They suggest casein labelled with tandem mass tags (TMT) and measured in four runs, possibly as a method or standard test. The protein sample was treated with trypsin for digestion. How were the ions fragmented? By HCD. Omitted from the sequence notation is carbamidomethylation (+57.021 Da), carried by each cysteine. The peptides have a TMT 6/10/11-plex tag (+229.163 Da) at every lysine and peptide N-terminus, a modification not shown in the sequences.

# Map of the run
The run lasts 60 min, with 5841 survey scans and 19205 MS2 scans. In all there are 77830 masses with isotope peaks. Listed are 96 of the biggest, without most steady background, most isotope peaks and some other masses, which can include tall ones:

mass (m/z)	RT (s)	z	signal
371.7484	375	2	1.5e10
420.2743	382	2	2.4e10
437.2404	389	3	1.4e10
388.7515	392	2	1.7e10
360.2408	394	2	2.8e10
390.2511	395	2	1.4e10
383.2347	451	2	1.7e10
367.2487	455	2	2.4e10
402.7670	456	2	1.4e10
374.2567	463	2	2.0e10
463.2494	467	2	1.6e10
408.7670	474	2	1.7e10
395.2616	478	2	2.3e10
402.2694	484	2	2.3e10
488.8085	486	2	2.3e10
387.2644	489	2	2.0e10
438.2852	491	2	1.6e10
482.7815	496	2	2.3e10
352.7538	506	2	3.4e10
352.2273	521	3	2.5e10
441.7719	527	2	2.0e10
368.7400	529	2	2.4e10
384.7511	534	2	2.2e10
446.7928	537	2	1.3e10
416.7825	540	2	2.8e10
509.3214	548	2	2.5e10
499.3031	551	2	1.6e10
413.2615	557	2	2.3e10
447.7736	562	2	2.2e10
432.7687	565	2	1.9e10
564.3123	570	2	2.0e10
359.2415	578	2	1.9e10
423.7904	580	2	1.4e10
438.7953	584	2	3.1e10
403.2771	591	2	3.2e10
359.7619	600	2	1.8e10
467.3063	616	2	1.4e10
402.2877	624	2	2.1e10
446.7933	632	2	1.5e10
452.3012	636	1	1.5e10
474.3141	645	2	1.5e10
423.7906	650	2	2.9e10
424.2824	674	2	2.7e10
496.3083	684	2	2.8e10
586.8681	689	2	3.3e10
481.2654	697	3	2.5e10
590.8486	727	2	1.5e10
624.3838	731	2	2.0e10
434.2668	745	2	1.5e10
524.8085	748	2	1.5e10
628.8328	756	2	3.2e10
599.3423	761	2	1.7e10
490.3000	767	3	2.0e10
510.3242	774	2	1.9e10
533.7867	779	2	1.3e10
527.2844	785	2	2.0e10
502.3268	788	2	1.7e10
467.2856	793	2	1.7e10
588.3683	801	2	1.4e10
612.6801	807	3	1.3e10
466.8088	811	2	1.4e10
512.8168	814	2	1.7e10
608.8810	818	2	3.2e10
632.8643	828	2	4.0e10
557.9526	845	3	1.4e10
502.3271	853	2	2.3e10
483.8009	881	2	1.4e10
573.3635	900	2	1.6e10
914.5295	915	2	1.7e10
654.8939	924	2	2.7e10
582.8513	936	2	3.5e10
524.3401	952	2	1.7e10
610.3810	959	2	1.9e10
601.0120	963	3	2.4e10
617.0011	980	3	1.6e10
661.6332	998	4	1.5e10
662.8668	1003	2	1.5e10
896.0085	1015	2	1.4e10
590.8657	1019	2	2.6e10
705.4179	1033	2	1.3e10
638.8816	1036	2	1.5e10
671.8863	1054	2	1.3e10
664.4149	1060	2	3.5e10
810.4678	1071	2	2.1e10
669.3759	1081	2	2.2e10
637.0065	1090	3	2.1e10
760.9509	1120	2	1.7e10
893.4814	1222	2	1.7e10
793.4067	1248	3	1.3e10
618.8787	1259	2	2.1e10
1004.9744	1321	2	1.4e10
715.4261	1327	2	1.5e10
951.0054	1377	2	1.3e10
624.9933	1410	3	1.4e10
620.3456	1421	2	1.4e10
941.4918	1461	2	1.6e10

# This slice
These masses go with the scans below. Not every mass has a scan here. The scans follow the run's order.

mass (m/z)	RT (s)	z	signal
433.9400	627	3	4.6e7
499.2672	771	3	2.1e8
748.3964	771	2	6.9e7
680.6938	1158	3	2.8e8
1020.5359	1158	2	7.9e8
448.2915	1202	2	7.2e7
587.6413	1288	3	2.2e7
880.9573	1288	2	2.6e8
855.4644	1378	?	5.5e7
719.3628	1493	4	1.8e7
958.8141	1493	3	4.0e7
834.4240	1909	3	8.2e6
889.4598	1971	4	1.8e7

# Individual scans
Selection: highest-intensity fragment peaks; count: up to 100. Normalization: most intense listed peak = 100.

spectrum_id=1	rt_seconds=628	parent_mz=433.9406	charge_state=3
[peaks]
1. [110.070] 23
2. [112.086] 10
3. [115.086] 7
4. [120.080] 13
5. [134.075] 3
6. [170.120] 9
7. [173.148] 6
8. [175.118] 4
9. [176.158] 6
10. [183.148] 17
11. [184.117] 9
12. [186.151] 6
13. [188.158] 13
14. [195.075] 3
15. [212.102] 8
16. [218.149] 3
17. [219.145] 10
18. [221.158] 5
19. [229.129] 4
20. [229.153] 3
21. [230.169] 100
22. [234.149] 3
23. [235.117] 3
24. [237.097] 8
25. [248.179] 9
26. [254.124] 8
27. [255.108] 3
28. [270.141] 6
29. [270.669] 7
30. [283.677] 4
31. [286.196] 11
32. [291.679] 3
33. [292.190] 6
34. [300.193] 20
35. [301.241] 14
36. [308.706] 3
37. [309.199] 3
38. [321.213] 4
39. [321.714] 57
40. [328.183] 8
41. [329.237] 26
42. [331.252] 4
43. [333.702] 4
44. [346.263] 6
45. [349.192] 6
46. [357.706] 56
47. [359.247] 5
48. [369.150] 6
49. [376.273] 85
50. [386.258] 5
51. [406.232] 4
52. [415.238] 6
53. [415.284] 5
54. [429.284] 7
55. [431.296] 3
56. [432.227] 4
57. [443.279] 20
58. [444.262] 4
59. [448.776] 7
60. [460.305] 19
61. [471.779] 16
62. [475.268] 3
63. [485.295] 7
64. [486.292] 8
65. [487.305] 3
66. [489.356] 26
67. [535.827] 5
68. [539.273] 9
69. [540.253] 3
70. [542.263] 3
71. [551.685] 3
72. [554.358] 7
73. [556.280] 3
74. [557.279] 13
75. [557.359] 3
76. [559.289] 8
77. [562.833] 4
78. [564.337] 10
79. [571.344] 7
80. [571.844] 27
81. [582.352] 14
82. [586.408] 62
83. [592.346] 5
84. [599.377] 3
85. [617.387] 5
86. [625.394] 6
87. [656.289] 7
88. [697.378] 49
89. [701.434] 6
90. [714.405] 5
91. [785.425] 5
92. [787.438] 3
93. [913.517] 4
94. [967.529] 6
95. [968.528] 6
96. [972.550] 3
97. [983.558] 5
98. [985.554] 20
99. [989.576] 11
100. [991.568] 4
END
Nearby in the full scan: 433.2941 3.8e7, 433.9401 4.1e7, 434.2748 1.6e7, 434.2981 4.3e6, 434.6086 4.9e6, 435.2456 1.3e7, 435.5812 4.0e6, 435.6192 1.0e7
Best match: VNRDPIK
Estimated confidence: 99%
Fragment matches: 376.273 (y1); 489.356 (y2); 586.408 (y3); 701.434 (y4); 486.292 (y6 2+); 329.237 (b1); 443.279 (b2); 599.377 (b3); 300.193 (b3 2+); 714.405 (b4); 357.706 (b4 2+); 406.232 (b5 2+); 359.247 (y1-NH3); 582.352 (b3-NH3); 291.679 (b3-NH3 2+); 697.378 (b4-NH3); 349.192 (b4-NH3 2+); 301.241 (a1); 415.284 (a2); 112.086 (Imm-R-NH3); 230.169 (cleaved tag)

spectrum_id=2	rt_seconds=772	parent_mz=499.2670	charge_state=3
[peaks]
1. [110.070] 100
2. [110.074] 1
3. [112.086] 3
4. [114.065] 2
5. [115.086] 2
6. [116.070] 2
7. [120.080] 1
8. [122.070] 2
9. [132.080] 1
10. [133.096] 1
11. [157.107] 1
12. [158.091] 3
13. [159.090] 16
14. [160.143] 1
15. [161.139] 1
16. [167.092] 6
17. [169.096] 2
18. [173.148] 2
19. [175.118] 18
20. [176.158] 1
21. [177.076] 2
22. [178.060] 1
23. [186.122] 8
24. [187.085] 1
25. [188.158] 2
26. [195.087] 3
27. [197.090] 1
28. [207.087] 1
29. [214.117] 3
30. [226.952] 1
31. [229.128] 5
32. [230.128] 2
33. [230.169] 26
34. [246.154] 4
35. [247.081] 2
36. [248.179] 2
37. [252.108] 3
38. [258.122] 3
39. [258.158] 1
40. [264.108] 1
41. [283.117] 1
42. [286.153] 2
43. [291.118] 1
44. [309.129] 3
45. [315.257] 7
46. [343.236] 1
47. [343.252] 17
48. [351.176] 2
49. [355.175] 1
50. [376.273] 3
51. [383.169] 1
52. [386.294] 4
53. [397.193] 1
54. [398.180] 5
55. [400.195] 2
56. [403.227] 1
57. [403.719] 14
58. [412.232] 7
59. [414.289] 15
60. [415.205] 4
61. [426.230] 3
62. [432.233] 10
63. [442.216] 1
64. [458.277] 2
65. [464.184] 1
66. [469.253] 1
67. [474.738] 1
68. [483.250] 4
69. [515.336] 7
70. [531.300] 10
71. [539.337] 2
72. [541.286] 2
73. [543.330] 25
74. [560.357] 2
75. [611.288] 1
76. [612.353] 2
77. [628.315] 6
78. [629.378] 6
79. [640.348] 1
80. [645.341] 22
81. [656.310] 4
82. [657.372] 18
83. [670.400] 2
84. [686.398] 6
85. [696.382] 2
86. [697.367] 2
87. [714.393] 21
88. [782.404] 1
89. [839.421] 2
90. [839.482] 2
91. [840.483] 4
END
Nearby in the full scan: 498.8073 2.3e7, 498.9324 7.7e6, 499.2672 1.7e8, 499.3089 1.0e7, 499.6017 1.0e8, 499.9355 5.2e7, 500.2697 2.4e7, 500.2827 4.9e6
Best match: LAENGHNVWAR
Estimated confidence: 99%
Fragment matches: 175.118 (y1); 246.154 (y2); 432.233 (y3); 531.300 (y4); 645.341 (y5); 782.404 (y6); 839.421 (y7); 343.252 (b1); 414.289 (b2); 543.330 (b3); 657.372 (b4); 714.393 (b5); 426.230 (b6 2+); 483.250 (b7 2+); 157.107 (y1-H2O); 158.091 (y1-NH3); 229.128 (y2-NH3); 415.205 (y3-NH3); 628.315 (y5-NH3); 640.348 (b4-NH3); 696.382 (b5-H2O); 697.367 (b5-NH3); 474.738 (b7-NH3 2+); 315.257 (a1); 386.294 (a2); 515.336 (a3); 629.378 (a4); 686.398 (a5); 167.092 (int GH-CO); 186.122 (int NV-CO); 195.087 (int GH); 214.117 (int NV); 230.128 (int WA-CO); 252.108 (int HN); 258.122 (int WA); 258.158 (int VW-CO); 286.153 (int VW); 309.129 (int NGH); 351.176 (int HNV); 400.195 (int NVW); 110.070 (Imm-H); 112.086 (Imm-R-NH3); 159.090 (Imm-W); 230.169 (cleaved tag)

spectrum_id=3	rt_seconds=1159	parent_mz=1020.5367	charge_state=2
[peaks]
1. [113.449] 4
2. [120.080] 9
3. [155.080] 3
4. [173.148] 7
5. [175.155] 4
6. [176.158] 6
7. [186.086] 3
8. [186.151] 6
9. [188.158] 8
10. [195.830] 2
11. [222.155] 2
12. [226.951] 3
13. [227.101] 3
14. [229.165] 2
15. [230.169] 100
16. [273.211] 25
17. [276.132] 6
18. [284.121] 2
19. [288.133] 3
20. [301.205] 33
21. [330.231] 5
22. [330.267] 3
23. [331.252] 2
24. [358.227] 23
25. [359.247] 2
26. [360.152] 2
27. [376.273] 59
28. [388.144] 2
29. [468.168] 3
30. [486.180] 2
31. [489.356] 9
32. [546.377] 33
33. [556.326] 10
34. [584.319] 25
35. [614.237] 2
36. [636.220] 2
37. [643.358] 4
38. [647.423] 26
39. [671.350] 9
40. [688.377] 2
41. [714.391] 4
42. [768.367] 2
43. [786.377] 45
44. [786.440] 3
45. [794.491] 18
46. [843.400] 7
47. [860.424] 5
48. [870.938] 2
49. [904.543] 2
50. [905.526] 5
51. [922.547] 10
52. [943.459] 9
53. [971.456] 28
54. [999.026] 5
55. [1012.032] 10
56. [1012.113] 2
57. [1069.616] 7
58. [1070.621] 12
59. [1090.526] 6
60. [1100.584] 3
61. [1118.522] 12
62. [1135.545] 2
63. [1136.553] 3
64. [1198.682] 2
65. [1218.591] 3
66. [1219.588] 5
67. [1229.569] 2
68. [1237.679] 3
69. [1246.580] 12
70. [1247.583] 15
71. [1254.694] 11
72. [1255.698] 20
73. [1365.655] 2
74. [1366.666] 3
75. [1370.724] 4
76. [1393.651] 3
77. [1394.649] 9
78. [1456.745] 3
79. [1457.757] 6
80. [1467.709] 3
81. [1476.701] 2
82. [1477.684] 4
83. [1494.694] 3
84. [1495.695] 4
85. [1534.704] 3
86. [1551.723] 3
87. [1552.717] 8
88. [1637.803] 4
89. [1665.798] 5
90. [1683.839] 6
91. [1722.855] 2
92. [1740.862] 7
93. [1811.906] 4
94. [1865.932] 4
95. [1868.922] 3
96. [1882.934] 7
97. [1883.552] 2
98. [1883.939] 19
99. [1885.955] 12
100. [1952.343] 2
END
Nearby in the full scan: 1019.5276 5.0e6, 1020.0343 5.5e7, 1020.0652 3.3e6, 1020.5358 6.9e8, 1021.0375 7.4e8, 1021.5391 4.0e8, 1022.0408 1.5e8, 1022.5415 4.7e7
Best match: AGPESDGQFQFTGIK
Estimated confidence: 99%
Fragment matches: 376.273 (y1); 489.356 (y2); 546.377 (y3); 647.423 (y4); 794.491 (y5); 922.547 (y6); 1069.616 (y7); 1254.694 (y9); 1456.745 (y11); 301.205 (b1); 358.227 (b2); 584.319 (b4); 671.350 (b5); 786.377 (b6); 843.400 (b7); 971.456 (b8); 1118.522 (b9); 1246.580 (b10); 1393.651 (b11); 1494.694 (b12); 1551.723 (b13); 359.247 (y1-NH3); 904.543 (y6-H2O); 905.526 (y6-NH3); 1237.679 (y9-NH3); 768.367 (b6-H2O); 273.211 (a1); 330.231 (a2); 556.326 (a4); 643.358 (a5); 943.459 (a8); 1090.526 (a9); 1218.591 (a10); 1365.655 (a11); 1012.032 (p-NH3 2+); 155.080 (int GP); 186.086 (int GQ); 227.101 (int PE); 276.132 (int QF); 284.121 (int GPE); 388.144 (int SDGQ); 486.180 (int PESDG); 614.237 (int PESDGQ); 120.080 (Imm-F); 230.169 (cleaved tag); 1247.583 (b10 13C); 1366.666 (a11 13C); 1495.695 (b12 13C)

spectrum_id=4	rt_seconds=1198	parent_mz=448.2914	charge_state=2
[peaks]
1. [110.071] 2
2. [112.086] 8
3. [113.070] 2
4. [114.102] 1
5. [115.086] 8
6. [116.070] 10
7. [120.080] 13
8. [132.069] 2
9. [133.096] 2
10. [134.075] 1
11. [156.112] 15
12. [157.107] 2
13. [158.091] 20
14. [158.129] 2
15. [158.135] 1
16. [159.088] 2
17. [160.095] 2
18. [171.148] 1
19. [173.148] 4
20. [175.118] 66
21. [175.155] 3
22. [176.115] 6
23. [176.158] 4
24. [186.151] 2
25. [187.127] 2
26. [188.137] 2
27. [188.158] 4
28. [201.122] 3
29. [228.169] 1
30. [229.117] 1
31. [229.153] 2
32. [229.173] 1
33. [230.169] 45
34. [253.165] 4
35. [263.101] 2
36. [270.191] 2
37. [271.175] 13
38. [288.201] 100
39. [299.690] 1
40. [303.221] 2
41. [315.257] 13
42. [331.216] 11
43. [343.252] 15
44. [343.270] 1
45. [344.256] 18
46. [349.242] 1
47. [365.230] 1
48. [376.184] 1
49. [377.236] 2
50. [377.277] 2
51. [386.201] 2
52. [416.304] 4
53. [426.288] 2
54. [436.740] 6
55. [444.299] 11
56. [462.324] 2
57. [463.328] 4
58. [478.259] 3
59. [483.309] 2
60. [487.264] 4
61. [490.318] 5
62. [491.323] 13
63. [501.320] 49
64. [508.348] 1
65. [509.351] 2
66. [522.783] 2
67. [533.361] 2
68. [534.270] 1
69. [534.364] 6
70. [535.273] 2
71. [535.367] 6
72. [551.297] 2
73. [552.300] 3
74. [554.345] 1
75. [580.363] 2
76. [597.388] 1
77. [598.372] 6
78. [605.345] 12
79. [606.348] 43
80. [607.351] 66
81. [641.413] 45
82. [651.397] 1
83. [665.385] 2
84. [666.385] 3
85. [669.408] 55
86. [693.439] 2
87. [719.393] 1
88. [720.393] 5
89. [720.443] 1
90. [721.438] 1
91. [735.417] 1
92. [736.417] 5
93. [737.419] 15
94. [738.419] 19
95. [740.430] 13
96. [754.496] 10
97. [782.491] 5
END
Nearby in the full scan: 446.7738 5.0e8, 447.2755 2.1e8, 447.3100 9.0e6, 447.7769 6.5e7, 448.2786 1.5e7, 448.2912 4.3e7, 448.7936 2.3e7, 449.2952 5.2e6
Best match: none found

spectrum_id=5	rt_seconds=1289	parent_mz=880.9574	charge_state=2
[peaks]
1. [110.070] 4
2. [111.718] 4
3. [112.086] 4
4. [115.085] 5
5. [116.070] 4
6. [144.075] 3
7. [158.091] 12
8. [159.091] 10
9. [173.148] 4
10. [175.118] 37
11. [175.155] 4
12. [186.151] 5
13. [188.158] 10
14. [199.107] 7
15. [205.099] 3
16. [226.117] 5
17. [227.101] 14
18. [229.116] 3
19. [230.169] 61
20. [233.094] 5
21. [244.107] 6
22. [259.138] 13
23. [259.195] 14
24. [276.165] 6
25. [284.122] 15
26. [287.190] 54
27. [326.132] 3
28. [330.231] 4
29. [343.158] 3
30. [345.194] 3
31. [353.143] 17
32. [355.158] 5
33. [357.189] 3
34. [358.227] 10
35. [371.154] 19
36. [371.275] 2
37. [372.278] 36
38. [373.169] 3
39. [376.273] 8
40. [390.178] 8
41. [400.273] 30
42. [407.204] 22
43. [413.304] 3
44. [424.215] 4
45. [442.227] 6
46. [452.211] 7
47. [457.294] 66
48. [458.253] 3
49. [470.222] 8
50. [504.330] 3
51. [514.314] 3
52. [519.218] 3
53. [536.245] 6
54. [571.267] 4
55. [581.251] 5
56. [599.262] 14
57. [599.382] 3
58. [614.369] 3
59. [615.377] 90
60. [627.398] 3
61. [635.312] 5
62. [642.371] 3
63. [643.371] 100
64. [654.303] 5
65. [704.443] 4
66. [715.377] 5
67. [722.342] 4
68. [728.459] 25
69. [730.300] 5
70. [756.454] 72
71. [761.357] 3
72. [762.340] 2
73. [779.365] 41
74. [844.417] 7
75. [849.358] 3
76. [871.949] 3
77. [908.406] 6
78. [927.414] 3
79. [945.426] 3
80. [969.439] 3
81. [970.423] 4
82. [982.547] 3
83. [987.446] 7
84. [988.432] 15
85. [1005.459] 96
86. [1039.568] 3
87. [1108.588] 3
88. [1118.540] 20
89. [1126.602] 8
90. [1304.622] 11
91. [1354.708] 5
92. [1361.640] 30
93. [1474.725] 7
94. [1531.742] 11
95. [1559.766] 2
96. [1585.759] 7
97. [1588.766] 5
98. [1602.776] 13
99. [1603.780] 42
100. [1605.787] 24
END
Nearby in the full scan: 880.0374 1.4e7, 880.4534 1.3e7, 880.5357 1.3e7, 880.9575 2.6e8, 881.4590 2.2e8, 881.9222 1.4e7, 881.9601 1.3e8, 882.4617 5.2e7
Best match: GIGWIPEGSVEMTR
Estimated confidence: 99%
Fragment matches: 175.118 (y1); 276.165 (y2); 407.204 (y3); 536.245 (y4); 635.312 (y5); 722.342 (y6); 779.365 (y7); 908.406 (y8); 1005.459 (y9); 1118.540 (y10); 1304.622 (y11); 1361.640 (y12); 1474.725 (y13); 287.190 (b1); 400.273 (b2); 457.294 (b3); 643.371 (b4); 756.454 (b5); 982.547 (b7); 1039.568 (b8); 1126.602 (b9); 1354.708 (b11); 158.091 (y1-NH3); 259.138 (y2-NH3); 390.178 (y3-NH3); 519.218 (y4-NH3); 761.357 (y7-H2O); 762.340 (y7-NH3); 987.446 (y9-H2O); 988.432 (y9-NH3); 1108.588 (b9-H2O); 259.195 (a1); 372.278 (a2); 615.377 (a4); 728.459 (a5); 871.949 (p-H2O 2+); 199.107 (int PE-CO); 205.099 (int MT-CO); 227.101 (int PE); 229.116 (int VE); 233.094 (int MT); 244.107 (int GW); 284.122 (int PEG); 357.189 (int IGW); 371.154 (int PEGS); 373.169 (int EGSV); 470.222 (int PEGSV); 599.262 (int PEGSVE); 112.086 (Imm-R-NH3); 159.091 (Imm-W); 230.169 (cleaved tag)

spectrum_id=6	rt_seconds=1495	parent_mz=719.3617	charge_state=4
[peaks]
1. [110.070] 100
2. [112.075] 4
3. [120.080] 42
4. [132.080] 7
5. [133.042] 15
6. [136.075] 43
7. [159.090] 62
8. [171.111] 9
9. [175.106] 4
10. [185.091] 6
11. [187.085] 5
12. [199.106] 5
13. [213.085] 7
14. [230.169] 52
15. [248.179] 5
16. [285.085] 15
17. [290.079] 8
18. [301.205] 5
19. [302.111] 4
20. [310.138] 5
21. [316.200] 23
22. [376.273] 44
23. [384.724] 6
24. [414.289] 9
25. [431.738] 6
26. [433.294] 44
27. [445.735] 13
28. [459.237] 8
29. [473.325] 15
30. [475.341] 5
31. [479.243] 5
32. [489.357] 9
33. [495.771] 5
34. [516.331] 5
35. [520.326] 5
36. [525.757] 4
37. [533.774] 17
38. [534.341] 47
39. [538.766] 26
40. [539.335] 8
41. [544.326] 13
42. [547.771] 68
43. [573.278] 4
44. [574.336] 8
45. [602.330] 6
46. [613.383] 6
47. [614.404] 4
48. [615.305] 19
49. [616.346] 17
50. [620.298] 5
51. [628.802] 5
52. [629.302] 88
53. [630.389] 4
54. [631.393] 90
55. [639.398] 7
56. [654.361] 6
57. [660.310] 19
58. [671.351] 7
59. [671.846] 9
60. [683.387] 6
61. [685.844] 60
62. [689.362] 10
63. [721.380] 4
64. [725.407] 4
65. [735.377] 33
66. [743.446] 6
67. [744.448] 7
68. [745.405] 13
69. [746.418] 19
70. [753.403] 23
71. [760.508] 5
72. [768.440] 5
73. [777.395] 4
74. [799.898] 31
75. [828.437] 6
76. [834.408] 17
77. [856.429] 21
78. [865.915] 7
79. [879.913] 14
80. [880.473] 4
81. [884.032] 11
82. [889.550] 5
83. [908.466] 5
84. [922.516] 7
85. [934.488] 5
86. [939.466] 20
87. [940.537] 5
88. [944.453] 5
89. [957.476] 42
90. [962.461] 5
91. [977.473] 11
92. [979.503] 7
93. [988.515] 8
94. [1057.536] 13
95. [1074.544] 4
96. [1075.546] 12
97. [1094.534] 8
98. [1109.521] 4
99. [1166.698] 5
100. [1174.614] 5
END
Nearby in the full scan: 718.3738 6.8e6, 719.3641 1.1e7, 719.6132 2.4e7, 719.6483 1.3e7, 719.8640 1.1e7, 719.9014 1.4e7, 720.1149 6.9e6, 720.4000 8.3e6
Best match: NDGGSPVTHYIVECLAWDPTGK
Estimated confidence: 99%
Fragment matches: 376.273 (y1); 433.294 (y2); 534.341 (y3); 631.393 (y4); 316.200 (y4 2+); 746.418 (y5); 459.237 (b2); 573.278 (b4); 660.310 (b5); 856.429 (b7); 957.476 (b8); 1094.534 (b9); 547.771 (b9 2+); 629.302 (b10 2+); 685.844 (b11 2+); 735.377 (b12 2+); 799.898 (b13 2+); 879.913 (b14 2+); 516.331 (y3-H2O); 613.383 (y4-H2O); 939.466 (b8-H2O); 538.766 (b9-H2O 2+); 620.298 (b10-H2O 2+); 828.437 (a7); 171.111 (int PT-CO); 185.091 (int SP); 199.106 (int PT); 213.085 (int DP); 290.079 (int EC); 302.111 (int WD); 110.070 (Imm-H); 133.042 (Imm-C(cam)); 136.075 (Imm-Y); 159.090 (Imm-W); 230.169 (cleaved tag)

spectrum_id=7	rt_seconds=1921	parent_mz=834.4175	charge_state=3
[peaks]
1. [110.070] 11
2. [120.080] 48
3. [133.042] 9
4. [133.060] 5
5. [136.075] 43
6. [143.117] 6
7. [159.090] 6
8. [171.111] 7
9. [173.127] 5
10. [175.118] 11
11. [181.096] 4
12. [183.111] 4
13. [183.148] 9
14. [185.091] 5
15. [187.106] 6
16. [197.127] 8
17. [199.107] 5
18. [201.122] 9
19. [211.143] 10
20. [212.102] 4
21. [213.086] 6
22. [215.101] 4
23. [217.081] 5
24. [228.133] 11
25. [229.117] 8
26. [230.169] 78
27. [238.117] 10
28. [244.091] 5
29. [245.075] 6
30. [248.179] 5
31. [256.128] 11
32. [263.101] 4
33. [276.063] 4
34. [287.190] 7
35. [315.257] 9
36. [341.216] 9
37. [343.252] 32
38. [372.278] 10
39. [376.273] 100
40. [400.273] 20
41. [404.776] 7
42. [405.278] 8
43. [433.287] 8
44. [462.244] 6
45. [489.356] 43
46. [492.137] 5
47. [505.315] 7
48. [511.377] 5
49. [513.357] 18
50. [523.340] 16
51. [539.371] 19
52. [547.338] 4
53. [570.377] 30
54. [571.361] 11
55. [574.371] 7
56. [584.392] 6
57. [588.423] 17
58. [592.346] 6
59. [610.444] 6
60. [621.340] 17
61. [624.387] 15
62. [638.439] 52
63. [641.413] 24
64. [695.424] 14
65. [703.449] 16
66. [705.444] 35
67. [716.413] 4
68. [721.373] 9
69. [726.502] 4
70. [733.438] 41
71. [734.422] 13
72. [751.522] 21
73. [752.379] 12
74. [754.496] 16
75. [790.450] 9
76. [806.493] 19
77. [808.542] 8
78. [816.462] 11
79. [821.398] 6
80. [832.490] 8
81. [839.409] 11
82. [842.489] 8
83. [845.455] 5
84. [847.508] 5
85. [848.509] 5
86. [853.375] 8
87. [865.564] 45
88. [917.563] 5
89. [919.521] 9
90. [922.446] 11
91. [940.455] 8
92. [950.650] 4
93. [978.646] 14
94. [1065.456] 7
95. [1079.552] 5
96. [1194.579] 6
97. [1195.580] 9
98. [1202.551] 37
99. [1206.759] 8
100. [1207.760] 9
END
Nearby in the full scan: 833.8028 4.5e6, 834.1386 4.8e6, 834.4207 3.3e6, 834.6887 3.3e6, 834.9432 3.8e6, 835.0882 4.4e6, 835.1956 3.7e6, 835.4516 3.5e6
Best match: YVEMSTFDIASDAFATFK
Estimated confidence: 99%
Fragment matches: 376.273 (y1); 523.340 (y2); 624.387 (y3); 695.424 (y4); 842.489 (y5); 621.340 (b3); 752.379 (b4); 839.409 (b5); 940.455 (b6); 1202.551 (b8); 821.398 (b5-H2O); 922.446 (b6-H2O); 120.080 (Imm-F); 136.075 (Imm-Y); 230.169 (cleaved tag)
Apparently also in the isolation window: LPVVIGGLLDVDCSEDVIK, 3+, precursor 833.80. Ions: 489.356 (y2); 539.371 (b3); 588.423 (y3); 638.439 (b4); 703.449 (y4); 751.522 (b5); 808.542 (b6); 832.490 (y5); 865.564 (b7); 919.521 (y6); 978.646 (b8); 1079.552 (y7); 1194.579 (y8); 1206.759 (b10)

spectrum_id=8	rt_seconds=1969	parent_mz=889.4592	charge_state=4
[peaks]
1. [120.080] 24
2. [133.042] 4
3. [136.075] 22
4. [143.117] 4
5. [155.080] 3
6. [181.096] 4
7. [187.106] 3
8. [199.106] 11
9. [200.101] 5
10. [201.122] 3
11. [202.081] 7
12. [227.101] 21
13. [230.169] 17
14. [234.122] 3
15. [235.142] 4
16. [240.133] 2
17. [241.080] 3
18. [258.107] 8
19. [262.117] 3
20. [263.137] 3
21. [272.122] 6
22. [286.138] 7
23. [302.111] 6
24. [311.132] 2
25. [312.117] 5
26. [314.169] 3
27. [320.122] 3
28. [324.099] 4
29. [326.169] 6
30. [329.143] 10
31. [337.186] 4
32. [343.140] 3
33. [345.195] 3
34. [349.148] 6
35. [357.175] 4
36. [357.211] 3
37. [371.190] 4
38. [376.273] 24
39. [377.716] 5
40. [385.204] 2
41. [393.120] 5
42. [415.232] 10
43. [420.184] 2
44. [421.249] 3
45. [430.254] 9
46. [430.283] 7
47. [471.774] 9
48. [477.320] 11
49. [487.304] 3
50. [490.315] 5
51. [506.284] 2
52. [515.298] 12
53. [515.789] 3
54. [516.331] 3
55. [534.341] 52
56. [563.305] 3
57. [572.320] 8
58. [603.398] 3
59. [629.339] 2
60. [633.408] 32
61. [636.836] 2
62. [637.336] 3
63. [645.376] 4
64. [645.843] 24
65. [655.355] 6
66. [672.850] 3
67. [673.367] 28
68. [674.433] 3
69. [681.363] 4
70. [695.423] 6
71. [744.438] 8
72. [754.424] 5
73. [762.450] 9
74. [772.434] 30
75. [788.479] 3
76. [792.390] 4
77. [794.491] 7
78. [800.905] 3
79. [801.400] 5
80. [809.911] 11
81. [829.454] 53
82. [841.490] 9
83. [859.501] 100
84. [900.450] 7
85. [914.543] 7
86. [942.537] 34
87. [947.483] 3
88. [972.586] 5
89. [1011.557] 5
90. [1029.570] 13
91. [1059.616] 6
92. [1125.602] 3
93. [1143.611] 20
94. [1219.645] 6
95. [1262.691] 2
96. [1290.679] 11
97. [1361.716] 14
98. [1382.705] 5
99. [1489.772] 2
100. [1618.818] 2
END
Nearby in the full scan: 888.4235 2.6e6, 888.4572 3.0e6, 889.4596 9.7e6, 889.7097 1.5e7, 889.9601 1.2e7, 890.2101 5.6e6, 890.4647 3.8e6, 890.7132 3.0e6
Best match: DGIGTVGISNFAQEALGDVVYCSLPEVGTK
Estimated confidence: 99%
Fragment matches: 376.273 (y1); 477.320 (y2); 534.341 (y3); 633.408 (y4); 762.450 (y5); 859.501 (y6); 430.254 (y6 2+); 972.586 (y7); 1059.616 (y8); 1219.645 (y9); 1382.705 (y10); 345.195 (b1); 515.298 (b3); 572.320 (b4); 673.367 (b5); 772.434 (b6); 829.454 (b7); 942.537 (b8); 1029.570 (b9); 1143.611 (b10); 1290.679 (b11); 1361.716 (b12); 1489.772 (b13); 1618.818 (b14); 516.331 (y3-H2O); 744.438 (y5-H2O); 841.490 (y6-H2O); 421.249 (y6-H2O 2+); 655.355 (b5-H2O); 754.424 (b6-H2O); 1011.557 (b9-H2O); 1125.602 (b10-H2O); 487.304 (a3); 645.376 (a5); 914.543 (a8); 1262.691 (a11); 199.106 (int PE-CO); 200.101 (int AQ); 201.122 (int TV); 202.081 (int SN); 227.101 (int PE); 234.122 (int NF-CO); 235.142 (int VY-CO); 258.107 (int QE); 262.117 (int NF); 263.137 (int VY); 272.122 (int GDV); 286.138 (int LGD); 311.132 (int AQE-H2O); 314.169 (int EAL); 324.099 (int YC); 326.169 (int PEV); 329.143 (int AQE); 349.148 (int SNF); 357.175 (int ALGD); 357.211 (int VGIS); 371.190 (int EALG); 385.204 (int LGDV); 420.184 (int SNFA); 120.080 (Imm-F); 133.042 (Imm-C(cam)); 136.075 (Imm-Y); 230.169 (cleaved tag)

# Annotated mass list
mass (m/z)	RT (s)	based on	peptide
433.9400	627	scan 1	VNRDPIK
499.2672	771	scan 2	LAENGHNVWAR
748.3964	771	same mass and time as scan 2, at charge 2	LAENGHNVWAR
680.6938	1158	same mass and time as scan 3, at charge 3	AGPESDGQFQFTGIK
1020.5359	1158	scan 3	AGPESDGQFQFTGIK
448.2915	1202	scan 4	no label
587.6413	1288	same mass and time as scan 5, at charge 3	GIGWIPEGSVEMTR
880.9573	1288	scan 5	GIGWIPEGSVEMTR
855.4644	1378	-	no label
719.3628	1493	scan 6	NDGGSPVTHYIVECLAWDPTGK
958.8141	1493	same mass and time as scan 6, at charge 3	NDGGSPVTHYIVECLAWDPTGK
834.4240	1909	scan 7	YVEMSTFDIASDAFATFK
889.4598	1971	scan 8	DGIGTVGISNFAQEALGDVVYCSLPEVGTK